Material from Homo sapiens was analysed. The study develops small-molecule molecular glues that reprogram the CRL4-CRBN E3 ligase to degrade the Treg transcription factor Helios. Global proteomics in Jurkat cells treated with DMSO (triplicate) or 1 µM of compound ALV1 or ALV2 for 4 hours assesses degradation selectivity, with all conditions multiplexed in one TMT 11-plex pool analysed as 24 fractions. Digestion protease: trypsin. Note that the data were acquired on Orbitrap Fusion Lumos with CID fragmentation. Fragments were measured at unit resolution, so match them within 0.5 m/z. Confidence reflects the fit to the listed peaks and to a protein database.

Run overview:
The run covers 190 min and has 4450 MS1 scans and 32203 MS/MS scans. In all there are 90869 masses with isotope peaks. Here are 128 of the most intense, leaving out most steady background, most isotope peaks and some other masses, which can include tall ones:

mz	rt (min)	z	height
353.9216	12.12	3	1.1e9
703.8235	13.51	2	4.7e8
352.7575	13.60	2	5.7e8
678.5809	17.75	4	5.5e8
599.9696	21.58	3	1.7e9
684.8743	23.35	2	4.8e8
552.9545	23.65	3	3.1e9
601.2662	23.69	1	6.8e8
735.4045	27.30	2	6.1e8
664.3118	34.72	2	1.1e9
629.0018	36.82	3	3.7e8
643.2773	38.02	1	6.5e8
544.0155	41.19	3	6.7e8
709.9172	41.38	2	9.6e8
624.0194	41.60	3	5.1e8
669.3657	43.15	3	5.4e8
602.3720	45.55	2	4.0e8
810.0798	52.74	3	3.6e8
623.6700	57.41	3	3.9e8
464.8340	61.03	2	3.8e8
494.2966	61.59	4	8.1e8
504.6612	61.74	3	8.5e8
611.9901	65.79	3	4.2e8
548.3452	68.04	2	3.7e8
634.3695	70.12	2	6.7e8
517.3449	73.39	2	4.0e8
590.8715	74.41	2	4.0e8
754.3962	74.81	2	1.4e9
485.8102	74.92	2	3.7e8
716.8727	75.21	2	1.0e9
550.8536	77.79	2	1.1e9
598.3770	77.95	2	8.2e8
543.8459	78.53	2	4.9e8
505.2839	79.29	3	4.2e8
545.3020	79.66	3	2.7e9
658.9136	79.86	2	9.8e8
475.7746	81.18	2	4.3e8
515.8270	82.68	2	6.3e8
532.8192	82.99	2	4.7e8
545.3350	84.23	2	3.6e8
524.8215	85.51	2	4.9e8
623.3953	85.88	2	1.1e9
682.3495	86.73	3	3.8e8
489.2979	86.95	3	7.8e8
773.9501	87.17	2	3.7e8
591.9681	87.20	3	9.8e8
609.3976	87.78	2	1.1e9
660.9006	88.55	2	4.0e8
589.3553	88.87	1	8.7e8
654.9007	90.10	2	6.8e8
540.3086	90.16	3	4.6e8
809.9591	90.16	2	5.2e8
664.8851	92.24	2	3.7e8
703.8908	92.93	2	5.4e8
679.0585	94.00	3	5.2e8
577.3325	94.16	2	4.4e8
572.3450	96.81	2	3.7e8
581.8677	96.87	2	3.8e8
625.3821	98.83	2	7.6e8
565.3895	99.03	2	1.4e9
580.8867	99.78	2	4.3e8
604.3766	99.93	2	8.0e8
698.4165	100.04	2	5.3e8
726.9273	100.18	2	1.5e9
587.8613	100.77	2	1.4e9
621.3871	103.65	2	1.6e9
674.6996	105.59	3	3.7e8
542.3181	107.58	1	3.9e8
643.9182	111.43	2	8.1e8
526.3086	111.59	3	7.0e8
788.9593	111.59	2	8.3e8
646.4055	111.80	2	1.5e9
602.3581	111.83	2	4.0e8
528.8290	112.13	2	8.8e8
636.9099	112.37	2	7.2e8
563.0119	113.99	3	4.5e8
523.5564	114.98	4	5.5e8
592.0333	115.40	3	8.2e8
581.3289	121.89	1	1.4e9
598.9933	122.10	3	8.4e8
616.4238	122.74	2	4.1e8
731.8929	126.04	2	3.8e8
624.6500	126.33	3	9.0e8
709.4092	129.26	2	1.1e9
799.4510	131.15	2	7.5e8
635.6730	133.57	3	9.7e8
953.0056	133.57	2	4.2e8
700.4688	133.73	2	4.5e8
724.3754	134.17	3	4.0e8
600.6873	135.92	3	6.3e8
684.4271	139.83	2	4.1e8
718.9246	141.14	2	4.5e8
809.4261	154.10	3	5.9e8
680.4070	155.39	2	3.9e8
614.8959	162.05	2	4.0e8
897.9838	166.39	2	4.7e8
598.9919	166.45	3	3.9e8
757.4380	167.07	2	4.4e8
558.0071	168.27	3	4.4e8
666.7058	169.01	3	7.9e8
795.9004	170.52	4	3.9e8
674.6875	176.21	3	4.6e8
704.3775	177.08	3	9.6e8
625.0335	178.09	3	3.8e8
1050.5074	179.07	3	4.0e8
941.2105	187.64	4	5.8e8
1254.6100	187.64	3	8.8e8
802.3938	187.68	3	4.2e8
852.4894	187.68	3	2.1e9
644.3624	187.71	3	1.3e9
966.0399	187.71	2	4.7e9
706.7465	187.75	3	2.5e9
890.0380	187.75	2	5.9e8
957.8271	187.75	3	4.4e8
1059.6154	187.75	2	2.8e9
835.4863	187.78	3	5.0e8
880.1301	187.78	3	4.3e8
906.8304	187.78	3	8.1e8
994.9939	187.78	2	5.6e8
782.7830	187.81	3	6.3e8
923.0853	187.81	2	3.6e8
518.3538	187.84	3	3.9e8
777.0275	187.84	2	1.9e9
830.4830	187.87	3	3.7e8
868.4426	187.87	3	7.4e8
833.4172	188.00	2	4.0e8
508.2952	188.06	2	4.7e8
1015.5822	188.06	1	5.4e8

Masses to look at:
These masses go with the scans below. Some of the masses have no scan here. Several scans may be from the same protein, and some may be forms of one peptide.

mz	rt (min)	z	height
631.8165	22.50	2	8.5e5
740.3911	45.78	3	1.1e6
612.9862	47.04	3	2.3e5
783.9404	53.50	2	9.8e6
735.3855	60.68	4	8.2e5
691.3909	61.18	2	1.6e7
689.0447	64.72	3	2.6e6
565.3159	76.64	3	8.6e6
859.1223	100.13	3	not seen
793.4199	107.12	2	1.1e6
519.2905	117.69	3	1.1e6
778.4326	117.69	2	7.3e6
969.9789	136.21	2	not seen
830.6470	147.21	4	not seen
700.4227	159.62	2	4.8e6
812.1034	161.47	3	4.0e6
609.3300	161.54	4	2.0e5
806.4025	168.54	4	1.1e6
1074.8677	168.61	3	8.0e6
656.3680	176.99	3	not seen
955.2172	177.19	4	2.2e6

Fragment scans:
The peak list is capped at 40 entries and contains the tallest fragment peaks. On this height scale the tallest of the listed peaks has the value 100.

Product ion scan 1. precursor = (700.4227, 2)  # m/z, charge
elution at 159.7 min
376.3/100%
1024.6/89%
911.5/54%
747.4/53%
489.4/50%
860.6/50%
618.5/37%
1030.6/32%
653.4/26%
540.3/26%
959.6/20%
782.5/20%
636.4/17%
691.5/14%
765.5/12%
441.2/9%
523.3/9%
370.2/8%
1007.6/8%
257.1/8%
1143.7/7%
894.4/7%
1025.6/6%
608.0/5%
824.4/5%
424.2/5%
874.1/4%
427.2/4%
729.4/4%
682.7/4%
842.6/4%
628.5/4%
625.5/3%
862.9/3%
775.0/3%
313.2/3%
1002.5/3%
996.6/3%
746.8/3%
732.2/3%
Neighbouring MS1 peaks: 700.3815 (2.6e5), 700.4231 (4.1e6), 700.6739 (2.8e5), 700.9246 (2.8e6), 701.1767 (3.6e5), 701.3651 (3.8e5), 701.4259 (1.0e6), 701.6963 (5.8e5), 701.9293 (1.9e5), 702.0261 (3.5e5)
Interpreted peaks: 376.3 y1+ | 489.4 y2+ | 618.5 y3+ | 747.4 y4+ | 860.6 y5+ | 959.6 y6+ | 1030.6 y7+ | 1143.7 y8+ | 608.0 y9++ | 257.1 b3+ | 370.2 b4+ | 441.2 b5+ | 540.3 b6+ | 653.4 b7+ | 782.5 b8+ | 911.5 b9+ | 1024.6 b10+ | 729.4 y4-H2O+ | 842.6 y5-H2O+ | 424.2 b5-NH3+ | 523.3 b6-NH3+ | 636.4 b7-NH3+ | 765.5 b8-NH3+ | 894.4 b9-NH3+ | 1007.6 b10-NH3+ | 625.5 a7+ | 996.6 a10+ | 691.5 prec-H2O++ | 1025.6 b10+ 13C
Call: NAAIAVLEELK[+229.1629]
Probability: 99%
Lower-ranked matches: none close
Protein: Double-stranded RNA-binding protein Staufen homolog 1 (STAU1, O95793)

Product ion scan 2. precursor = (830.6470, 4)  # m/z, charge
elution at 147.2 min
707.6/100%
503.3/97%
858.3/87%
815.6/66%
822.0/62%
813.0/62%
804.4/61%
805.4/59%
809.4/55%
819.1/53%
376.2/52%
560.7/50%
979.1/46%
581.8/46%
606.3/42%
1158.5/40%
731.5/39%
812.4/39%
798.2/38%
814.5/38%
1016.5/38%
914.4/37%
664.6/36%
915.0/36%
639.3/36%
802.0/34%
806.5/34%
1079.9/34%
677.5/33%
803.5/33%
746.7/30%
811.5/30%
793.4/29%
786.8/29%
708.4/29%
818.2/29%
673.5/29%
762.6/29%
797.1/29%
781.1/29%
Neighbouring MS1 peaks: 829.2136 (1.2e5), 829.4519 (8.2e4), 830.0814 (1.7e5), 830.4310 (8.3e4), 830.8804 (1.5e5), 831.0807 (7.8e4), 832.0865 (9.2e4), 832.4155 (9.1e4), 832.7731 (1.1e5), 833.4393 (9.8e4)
Interpreted peaks: 376.2 y1+ | 606.3 y3+ | 677.5 y4+ | 746.7 y12++ | 803.5 y13++ | 503.3 b3+ | 1016.5 b8+ | 858.3 b14++ | 914.4 b15++ | 979.1 b16++ | 1158.5 b20++ | 673.5 b11++ or y11-H2O++
Call: [+229.1629]-DSANANDVETVQQLLEDGADPC[+57.0215]AADDK[+229.1629]
Probability: 90%
Lower-ranked matches: none close
Protein: Ankyrin repeat domain-containing protein 54 (ANKRD54, Q6NXT1)

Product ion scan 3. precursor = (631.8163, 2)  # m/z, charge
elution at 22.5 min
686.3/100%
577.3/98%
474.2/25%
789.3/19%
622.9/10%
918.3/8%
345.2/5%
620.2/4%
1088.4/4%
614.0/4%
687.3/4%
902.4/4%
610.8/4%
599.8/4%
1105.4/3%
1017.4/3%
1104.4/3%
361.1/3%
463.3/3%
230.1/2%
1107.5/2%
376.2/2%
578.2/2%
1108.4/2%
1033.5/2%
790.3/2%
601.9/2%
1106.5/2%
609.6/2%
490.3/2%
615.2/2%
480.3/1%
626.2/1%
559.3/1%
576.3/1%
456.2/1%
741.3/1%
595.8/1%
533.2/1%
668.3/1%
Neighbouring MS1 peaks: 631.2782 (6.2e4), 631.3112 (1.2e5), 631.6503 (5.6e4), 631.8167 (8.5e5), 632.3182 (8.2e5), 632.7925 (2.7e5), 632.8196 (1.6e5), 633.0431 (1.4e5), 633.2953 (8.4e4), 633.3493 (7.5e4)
Interpreted peaks: 345.2 y3+ | 474.2 y4+ | 686.3 y6+ | 902.4 y8+ | 361.1 b1+ | 577.3 b3+ | 789.3 b5+ | 918.3 b6+ | 1017.4 b7+ | 1088.4 b8+ | 456.2 y4-H2O+ | 668.3 y6-H2O+ | 622.9 prec-H2O++ | 578.2 b3+ 13C | 687.3 y6+ 13C | 790.3 b5+ 13C
Call: [+229.1629]-MTDPDEVAR
Probability: 99%
Lower-ranked matches: none close
Protein: Friend leukemia integration 1 transcription factor (FLI1, Q01543) (or a close relative)

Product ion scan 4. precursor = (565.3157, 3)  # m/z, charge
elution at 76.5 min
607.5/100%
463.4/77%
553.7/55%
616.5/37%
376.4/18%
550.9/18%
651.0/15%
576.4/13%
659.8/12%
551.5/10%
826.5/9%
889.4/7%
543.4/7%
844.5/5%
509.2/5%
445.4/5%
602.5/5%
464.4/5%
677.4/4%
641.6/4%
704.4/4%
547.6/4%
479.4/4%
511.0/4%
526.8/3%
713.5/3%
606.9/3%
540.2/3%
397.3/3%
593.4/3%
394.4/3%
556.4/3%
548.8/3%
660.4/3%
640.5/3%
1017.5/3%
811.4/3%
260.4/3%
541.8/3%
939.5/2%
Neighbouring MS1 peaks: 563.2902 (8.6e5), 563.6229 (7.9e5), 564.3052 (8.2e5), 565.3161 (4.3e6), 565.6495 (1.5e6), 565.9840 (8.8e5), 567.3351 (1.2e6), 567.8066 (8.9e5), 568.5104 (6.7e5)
Interpreted peaks: 376.4 y1+ | 463.4 y2+ | 576.4 y3+ | 677.4 y4+ | 397.3 b1+ | 704.4 b4+ | 889.4 b7+ | 1017.5 b8+ | 509.2 b8++ | 616.5 b10++ | 659.8 b11++ | 511.0 b9-H3PO4++ | 550.9 b9-H2O++ | 607.5 b10-H2O++ | 651.0 b11-H2O++ | 464.4 y2+ 13C
Call: [+229.1629]-S[+79.9663]PPLGGAQTISK[+229.1629]
Probability: 90%
Lower-ranked matches: none close
Protein: Friend leukemia integration 1 transcription factor (FLI1, Q01543)

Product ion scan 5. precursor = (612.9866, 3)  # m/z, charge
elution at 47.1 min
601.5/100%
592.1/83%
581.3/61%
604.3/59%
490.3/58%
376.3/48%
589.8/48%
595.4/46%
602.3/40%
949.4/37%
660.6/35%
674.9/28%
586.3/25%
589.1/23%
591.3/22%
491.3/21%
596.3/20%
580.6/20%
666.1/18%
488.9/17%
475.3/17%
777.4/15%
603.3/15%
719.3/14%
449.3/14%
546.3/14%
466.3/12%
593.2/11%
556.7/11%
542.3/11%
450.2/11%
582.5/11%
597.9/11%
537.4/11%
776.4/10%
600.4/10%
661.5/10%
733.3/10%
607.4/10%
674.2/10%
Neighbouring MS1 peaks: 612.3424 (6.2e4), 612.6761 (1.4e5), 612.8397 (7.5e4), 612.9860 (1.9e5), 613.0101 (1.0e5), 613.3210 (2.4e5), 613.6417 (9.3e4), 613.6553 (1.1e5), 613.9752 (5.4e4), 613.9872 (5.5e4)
Interpreted peaks: 376.3 y1+ | 490.3 y2+ | 660.6 y4+ | 776.4 y12++ | 601.5 b4+ | 488.9 b7++ | 674.2 b11++ | 491.3 y2+ 13C | 661.5 y4+ 13C
Call: [+229.1629]-GAWGNNM[+15.9949]NSGLNK[+229.1629]
Probability: 99%
Lower-ranked matches: none close
Protein: Friend leukemia integration 1 transcription factor (FLI1, Q01543)

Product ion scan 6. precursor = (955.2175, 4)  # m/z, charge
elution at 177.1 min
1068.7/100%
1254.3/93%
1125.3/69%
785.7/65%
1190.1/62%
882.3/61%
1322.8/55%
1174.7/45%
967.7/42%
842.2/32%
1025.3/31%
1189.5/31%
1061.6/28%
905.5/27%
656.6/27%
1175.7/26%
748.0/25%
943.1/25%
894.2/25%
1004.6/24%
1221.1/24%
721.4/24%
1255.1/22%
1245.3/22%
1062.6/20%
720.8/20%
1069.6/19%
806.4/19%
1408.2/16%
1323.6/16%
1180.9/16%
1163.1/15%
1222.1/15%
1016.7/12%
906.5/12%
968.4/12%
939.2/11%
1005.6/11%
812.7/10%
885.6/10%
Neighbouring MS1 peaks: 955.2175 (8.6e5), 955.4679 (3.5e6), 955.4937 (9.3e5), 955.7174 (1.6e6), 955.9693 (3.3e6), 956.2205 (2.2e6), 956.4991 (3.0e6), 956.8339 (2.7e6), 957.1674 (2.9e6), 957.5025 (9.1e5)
Interpreted peaks: 748.0 y10++ | 812.7 y11++ | 894.2 y12++ | 967.7 y13++ | 1025.3 y14++ | 1068.7 y15++ | 1125.3 y16++ | 1189.5 y17++ | 1254.3 y18++ | 1322.8 y19++ | 882.3 y19+++ | 939.2 y21+++ | 806.4 b5+ | 905.5 b6+ | 1004.6 b7+ | 1061.6 b8+ | 1174.7 b9+ | 656.6 b10++ | 720.8 b11++ | 785.7 b12++ | 842.2 b13++ | 885.6 b14++ | 943.1 b15++ | 1245.3 y18-H2O++ | 1016.7 y6+ or b16++ | 906.5 b6+ 13C | 1005.6 b7+ 13C | 1062.6 b8+ 13C | 1175.7 b9+ 13C
Call: [+229.1629]-NYNQGVVGLHEEISDFYEYMSPRPEEEK[+229.1629]
Probability: 99%
Lower-ranked matches: none close
Protein: Isoform 5 of Terminal nucleotidyltransferase 4B (TENT4B, Q8NDF8-5) (or a close relative)

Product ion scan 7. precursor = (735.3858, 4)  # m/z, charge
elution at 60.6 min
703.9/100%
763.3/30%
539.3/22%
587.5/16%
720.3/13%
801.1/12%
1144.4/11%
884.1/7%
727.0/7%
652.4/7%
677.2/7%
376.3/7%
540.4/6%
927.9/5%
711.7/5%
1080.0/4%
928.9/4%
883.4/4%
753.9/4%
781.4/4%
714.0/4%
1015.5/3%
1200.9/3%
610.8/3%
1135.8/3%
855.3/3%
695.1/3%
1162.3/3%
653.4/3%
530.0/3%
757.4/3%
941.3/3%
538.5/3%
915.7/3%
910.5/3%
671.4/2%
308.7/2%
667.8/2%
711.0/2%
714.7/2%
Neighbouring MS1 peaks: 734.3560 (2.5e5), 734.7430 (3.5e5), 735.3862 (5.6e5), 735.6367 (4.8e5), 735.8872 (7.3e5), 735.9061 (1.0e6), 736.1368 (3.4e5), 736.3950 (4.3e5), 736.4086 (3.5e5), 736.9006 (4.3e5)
Interpreted peaks: 376.3 y1+ | 539.3 y2+ | 652.4 y3+ | 781.4 y4+ | 910.5 y5+ | 883.4 y13++ | 1162.3 y18++ | 308.7 b3++ | 587.5 b8++ | 915.7 b14++ | 720.3 b17+++ | 1144.4 b18++ | 1200.9 b19++ | 801.1 b19+++ | 763.3 b18+++ or y4-H2O+ | 540.4 y2+ 13C | 653.4 y3+ 13C
Call: [+229.1629]-DRDLVTEDTGVRNEAQEEIYK[+229.1629]
Probability: 99%
Lower-ranked matches: none close
Protein: Nucleolar GTP-binding protein 2 (GNL2, Q13823)

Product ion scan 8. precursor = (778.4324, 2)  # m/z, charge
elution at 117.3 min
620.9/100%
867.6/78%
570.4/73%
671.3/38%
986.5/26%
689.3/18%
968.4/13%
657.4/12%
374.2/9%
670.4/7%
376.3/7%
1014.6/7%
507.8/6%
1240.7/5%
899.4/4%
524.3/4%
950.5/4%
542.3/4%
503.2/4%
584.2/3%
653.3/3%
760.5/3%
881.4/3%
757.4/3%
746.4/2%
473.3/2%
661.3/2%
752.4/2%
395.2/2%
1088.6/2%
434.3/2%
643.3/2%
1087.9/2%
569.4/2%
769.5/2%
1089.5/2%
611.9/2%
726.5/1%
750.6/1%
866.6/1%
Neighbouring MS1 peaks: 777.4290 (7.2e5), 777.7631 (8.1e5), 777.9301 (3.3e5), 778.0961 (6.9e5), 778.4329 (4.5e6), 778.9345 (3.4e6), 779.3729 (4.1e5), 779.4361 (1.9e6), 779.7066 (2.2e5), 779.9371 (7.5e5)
Interpreted peaks: 376.3 y1+ | 473.3 y2+ | 570.4 y3+ | 657.4 y4+ | 867.6 y6+ | 1014.6 y7+ | 507.8 y7++ | 1240.7 y9+ | 620.9 y9++ | 670.4 y10++ | 542.3 b5+ | 689.3 b6+ | 899.4 b8+ | 986.5 b9+ | 752.4 y5-H2O+ | 395.2 b4-H2O+ | 524.3 b5-H2O+ | 671.3 b6-H2O+ | 881.4 b8-H2O+ | 968.4 b9-H2O+ | 661.3 a6+
Call: ESVPEFPLSPPK[+229.1629]
Probability: 99%
Lower-ranked matches: none close
Protein: Stathmin (STMN1, P16949)

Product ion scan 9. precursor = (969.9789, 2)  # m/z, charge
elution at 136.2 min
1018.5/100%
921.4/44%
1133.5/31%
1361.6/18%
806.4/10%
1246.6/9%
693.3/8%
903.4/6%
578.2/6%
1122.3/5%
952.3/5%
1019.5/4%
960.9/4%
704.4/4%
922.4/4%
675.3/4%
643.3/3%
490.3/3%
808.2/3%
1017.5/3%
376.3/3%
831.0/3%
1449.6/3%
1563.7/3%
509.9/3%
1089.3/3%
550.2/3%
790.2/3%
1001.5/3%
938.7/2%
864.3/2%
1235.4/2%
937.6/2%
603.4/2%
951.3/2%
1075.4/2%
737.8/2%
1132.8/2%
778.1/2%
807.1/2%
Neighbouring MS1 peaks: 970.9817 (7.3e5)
Interpreted peaks: 376.3 y1+ | 490.3 y2+ | 603.4 y3+ | 704.4 y4+ | 864.3 y5+ | 1018.5 y7+ | 509.9 y7++ | 1133.5 y8+ | 1246.6 y9+ | 1361.6 y10+ | 831.0 y13++ | 578.2 b5+ | 693.3 b6+ | 806.4 b7+ | 921.4 b8+ | 1075.4 b10+ | 1235.4 b11+ | 1449.6 b13+ | 1563.7 b14+ | 1001.5 y7-NH3+ | 675.3 b6-H2O+ | 903.4 b8-H2O+ | 550.2 a5+ | 960.9 prec-H2O++ | 922.4 b8+ 13C | 1019.5 y7+ 13C
Call: FMADIDLDPGC[+57.0215]TLNK[+229.1629]
Probability: 99%
Lower-ranked matches: none close
Protein: Threonine--tRNA ligase 1, cytoplasmic (TARS1, P26639)

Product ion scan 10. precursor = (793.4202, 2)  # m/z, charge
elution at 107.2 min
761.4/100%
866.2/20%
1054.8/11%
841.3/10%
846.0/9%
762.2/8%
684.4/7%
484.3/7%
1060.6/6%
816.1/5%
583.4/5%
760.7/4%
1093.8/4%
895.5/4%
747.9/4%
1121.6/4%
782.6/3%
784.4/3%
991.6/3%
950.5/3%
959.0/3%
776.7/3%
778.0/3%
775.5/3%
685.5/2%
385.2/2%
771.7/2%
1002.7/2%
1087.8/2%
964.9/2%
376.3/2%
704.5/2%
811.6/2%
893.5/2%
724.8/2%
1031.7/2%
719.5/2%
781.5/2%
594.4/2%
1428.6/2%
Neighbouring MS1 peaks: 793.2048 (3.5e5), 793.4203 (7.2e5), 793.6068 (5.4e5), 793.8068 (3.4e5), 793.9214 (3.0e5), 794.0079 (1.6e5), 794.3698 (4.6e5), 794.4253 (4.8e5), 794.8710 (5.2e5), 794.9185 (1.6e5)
Interpreted peaks: 376.3 y1+ | 594.4 y3+ | 950.5 y7+ | 784.4 prec-H2O++
Call: [+229.1629]-GMM[+15.9949]AGPMAAFK[+229.1629]
Probability: 55%
Lower-ranked matches: [+229.1629]-GM[+15.9949]MAGPMAAFK[+229.1629] (35%)
The site of the modification is ambiguous.
Protein: Cytokine-like nuclear factor N-PAC (GLYR1, Q49A26)

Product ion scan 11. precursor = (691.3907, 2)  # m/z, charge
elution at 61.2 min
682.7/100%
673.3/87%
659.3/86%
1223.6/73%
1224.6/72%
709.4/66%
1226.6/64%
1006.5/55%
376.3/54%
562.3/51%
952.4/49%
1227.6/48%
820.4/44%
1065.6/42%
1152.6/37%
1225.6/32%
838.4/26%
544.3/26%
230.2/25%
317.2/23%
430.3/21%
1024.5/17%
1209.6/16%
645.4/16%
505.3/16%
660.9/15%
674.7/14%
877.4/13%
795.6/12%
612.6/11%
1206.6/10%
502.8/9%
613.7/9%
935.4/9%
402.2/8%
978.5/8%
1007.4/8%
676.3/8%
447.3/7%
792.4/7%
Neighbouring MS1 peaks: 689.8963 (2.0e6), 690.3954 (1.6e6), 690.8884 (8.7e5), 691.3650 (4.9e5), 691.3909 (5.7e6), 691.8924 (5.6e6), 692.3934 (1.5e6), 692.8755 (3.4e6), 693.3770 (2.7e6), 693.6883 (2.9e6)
Interpreted peaks: 376.3 y1+ | 505.3 y2+ | 562.3 y3+ | 709.4 y4+ | 838.4 y5+ | 952.4 y6+ | 1065.6 y7+ | 317.2 b1+ | 430.3 b2+ | 544.3 b3+ | 673.3 b4+ | 820.4 b5+ | 877.4 b6+ | 1006.5 b7+ | 935.4 y6-NH3+ | 402.2 a2+ | 645.4 a4+ | 792.4 a5+ | 978.5 a7+ | 682.7 prec-H2O++ | 1007.4 b7+ 13C
Call: [+229.1629]-SLNEFGEK[+229.1629]
Probability: 99%
Lower-ranked matches: none close
Protein: Threonine--tRNA ligase 1, cytoplasmic (TARS1, P26639)

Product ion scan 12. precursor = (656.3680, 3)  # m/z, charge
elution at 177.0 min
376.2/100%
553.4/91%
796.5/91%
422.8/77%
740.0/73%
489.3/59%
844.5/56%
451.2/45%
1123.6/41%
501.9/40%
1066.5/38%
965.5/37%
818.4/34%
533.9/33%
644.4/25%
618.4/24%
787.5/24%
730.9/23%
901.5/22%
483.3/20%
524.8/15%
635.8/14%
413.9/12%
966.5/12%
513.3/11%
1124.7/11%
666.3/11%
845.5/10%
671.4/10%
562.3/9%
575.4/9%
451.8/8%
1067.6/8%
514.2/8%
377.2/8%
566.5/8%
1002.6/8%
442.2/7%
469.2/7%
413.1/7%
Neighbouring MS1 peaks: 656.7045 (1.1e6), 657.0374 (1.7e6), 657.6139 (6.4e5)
Interpreted peaks: 376.2 y1+ | 489.3 y2+ | 618.4 y3+ | 844.5 y5+ | 422.8 y5++ | 901.5 y6+ | 451.2 y6++ | 1002.6 y7+ | 501.9 y7++ | 575.4 y8++ | 513.3 b3+ | 671.4 b5+ | 818.4 b6+ | 965.5 b7+ | 483.3 b7++ | 1066.5 b8+ | 533.9 b8++ | 1123.6 b9+ | 562.3 b9++ | 740.0 b12++ | 796.5 b13++ | 442.2 y6-H2O++ | 566.5 y8-H2O++ | 524.8 b8-H2O++ | 553.4 b9-H2O++ | 666.3 b11-H2O++ | 730.9 b12-H2O++ | 787.5 b13-H2O++ | 377.2 y1+ 13C | 845.5 y5+ 13C | 966.5 b7+ 13C | 1067.6 b8+ 13C | 1124.7 b9+ 13C
Call: [+229.1629]-PSVSAFFTGPEELK[+229.1629]
Probability: 99%
Lower-ranked matches: none close
Protein: Kelch repeat and BTB domain-containing protein 7 (KBTBD7, Q8WVZ9)

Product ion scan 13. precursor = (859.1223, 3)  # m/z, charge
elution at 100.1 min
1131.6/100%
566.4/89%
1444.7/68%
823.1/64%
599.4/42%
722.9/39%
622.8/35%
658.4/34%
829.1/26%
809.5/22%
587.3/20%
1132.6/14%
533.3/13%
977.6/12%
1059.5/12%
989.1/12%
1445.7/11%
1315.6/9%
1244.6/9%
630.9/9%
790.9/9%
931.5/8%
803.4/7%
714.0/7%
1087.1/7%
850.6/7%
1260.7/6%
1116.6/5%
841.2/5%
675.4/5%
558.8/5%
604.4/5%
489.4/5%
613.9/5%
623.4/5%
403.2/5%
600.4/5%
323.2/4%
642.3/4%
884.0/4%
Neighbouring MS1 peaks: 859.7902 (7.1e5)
Interpreted peaks: 403.2 y3+ | 599.4 y5+ | 809.5 y7+ | 977.6 y9+ | 489.4 y9++ | 1131.6 y11+ | 566.4 y11++ | 1260.7 y12+ | 630.9 y12++ | 823.1 y17++ | 604.4 b3+ | 675.4 b4+ | 803.4 b5+ | 931.5 b6+ | 1059.5 b7+ | 1116.6 b8+ | 558.8 b8++ | 1244.6 b10+ | 622.8 b10++ | 1315.6 b11+ | 658.4 b11++ | 1444.7 b12+ | 722.9 b12++ | 884.0 b16++ | 989.1 b18++ | 1087.1 b20++ | 714.0 b12-H2O++ | 790.9 b14-H2O++ | 587.3 b9++ or b3-NH3+ | 600.4 y5+ 13C | 1132.6 y11+ 13C | 1445.7 b12+ 13C
Call: [+229.1629]-TC[+57.0215]IAQQQGGAAEPGPAPIPVEVR
Probability: 99%
Lower-ranked matches: none close
Protein: Leucine-rich repeat-containing protein 14 (LRRC14, Q15048)

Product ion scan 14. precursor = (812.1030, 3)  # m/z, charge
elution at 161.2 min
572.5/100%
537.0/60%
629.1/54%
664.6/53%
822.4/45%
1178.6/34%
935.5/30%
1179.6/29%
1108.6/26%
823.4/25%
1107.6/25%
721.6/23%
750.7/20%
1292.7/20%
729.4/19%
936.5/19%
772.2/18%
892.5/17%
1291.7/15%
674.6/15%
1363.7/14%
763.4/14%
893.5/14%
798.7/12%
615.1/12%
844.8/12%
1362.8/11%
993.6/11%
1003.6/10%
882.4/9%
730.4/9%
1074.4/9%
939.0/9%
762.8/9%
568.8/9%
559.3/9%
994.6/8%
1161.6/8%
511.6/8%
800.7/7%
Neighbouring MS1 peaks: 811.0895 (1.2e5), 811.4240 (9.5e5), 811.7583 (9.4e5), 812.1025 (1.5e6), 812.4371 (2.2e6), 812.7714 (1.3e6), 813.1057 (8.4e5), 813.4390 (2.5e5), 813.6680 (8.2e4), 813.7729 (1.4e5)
Interpreted peaks: 559.3 y5+ | 729.4 y7+ | 892.5 y8+ | 993.6 y9+ | 1107.6 y10+ | 1178.6 y11+ | 1291.7 y12+ | 1362.8 y13+ | 750.7 y14++ | 822.4 b5+ | 935.5 b6+ | 537.0 b7++ | 572.5 b8++ | 629.1 b9++ | 664.6 b10++ | 721.6 b11++ | 772.2 b12++ | 882.4 b14++ | 1074.4 b18++ | 1161.6 y11-NH3+ | 730.4 y7+ 13C | 823.4 b5+ 13C | 936.5 b6+ 13C | 994.6 y9+ 13C | 1179.6 y11+ 13C
Call: [+229.1629]-LYSNDIHAIANTYGIEAALR
Probability: 99%
Lower-ranked matches: none close
Protein: DNA-directed RNA polymerase I subunit RPA1 (POLR1A, O95602)

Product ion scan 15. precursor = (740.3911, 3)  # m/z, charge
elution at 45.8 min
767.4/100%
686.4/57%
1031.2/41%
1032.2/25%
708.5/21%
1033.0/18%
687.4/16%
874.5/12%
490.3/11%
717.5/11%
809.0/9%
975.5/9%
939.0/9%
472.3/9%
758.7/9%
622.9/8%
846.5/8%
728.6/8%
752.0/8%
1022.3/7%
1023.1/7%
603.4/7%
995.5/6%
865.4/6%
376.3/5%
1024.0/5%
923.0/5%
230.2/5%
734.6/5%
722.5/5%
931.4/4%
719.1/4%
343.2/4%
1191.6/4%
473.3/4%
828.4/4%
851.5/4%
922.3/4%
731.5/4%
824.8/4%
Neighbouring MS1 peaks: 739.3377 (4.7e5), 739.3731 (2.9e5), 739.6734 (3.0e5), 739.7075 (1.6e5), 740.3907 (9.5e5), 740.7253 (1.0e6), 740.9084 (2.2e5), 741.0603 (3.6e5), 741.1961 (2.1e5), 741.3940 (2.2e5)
Interpreted peaks: 376.3 y1+ | 490.3 y2+ | 603.4 y3+ | 717.5 y4+ | 846.5 y5+ | 975.5 y6+ | 1191.6 y8+ | 767.4 y11++ | 824.8 y12++ | 874.5 y13++ | 939.0 y14++ | 343.2 b1+ | 472.3 b2+ | 686.4 b4+ | 622.9 b9++ | 752.0 b11++ | 809.0 b12++ | 828.4 y5-H2O+ | 734.6 prec-H2O+++
Call: [+229.1629]-LEVN[+0.9840]GRESEEENLNK[+229.1629]
Probability: 99%
Lower-ranked matches: none close
Protein: Double-stranded RNA-binding protein Staufen homolog 1 (STAU1, O95793)

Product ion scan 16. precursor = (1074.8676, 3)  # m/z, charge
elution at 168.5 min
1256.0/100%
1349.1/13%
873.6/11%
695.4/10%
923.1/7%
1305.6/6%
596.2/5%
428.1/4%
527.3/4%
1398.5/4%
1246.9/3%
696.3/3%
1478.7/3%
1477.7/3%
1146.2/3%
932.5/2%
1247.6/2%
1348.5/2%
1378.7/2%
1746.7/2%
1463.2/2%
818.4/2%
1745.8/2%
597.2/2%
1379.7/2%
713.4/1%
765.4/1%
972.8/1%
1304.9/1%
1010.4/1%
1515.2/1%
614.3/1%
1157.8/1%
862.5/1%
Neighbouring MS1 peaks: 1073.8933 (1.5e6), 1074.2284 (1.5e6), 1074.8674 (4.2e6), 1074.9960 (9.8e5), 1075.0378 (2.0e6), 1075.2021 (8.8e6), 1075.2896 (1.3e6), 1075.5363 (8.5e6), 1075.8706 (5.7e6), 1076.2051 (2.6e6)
Interpreted peaks: 818.4 y5+ | 932.5 y6+ | 1247.6 y9+ | 1745.8 y14+ | 873.6 y14++ | 1256.0 y22++ | 1305.6 y23++ | 1349.1 y24++ | 1398.5 y25++ | 428.1 b4+ | 527.3 b5+ | 1378.7 b14+ | 1477.7 b15+ | 1146.2 b23++ | 596.2 b6-H2O+ | 695.4 b7-H2O+ | 1379.7 b14+ 13C | 1478.7 b15+ 13C | 1746.7 y14+ 13C
Call: [+42.0106]-ANAEVSVPVGDVVVVPTEGNEGENPEDTK[+229.1629]
Probability: 90%
Lower-ranked matches: none close
Protein: Glucocorticoid modulatory element-binding protein 1 (GMEB1, Q9Y692)

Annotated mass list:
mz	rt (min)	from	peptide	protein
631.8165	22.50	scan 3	[+229.1629]-MTDPDEVAR	FLI1 (or a close relative)
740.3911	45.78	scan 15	[+229.1629]-LEVN[+0.9840]GRESEEENLNK[+229.1629]	STAU1
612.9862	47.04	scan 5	[+229.1629]-GAWGNNM[+15.9949]NSGLNK[+229.1629]	FLI1
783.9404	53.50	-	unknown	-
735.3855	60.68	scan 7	[+229.1629]-DRDLVTEDTGVRNEAQEEIYK[+229.1629]	GNL2
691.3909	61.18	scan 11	[+229.1629]-SLNEFGEK[+229.1629]	TARS1
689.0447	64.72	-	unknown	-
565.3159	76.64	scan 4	[+229.1629]-S[+79.9663]PPLGGAQTISK[+229.1629]	FLI1
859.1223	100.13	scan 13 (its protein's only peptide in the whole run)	[+229.1629]-TC[+57.0215]IAQQQGGAAEPGPAPIPVEVR	LRRC14 (rests on one peptide)
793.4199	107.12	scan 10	[+229.1629]-GMM[+15.9949]AGPMAAFK[+229.1629] (site uncertain)	GLYR1
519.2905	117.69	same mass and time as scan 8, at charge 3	ESVPEFPLSPPK[+229.1629]	STMN1
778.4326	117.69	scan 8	ESVPEFPLSPPK[+229.1629]	STMN1
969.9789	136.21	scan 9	FMADIDLDPGC[+57.0215]TLNK[+229.1629]	TARS1
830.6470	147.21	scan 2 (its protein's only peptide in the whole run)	[+229.1629]-DSANANDVETVQQLLEDGADPC[+57.0215]AADDK[+229.1629]	ANKRD54 (rests on one peptide)
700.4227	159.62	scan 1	NAAIAVLEELK[+229.1629]	STAU1
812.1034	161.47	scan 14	[+229.1629]-LYSNDIHAIANTYGIEAALR	POLR1A
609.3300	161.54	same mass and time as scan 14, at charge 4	[+229.1629]-LYSNDIHAIANTYGIEAALR	POLR1A
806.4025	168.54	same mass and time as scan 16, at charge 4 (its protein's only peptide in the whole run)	[+42.0106]-ANAEVSVPVGDVVVVPTEGNEGENPEDTK[+229.1629]	GMEB1 (rests on one peptide)
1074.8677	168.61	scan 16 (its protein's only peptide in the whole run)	[+42.0106]-ANAEVSVPVGDVVVVPTEGNEGENPEDTK[+229.1629]	GMEB1 (rests on one peptide)
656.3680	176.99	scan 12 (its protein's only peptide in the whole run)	[+229.1629]-PSVSAFFTGPEELK[+229.1629]	KBTBD7 (rests on one peptide)
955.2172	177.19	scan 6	[+229.1629]-NYNQGVVGLHEEISDFYEYMSPRPEEEK[+229.1629]	TENT4B (or a close relative)

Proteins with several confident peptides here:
- Scans 1 and 15: 2 peptides of Double-stranded RNA-binding protein Staufen homolog 1 (STAU1, O95793). These scans cover residues 169-183 and 240-250 of its 577 residues.
- Scans 3, 4 and 5: 3 peptides of Friend leukemia integration 1 transcription factor (FLI1, Q01543). These scans cover residues 228-252 and 311-319 of its 452 residues. 1 of the peptides could also come from a close relative.
- Scans 9 and 11: 2 peptides of Threonine--tRNA ligase 1, cytoplasmic (TARS1, P26639). These scans cover residues 522-529 and 646-660 of its 723 residues.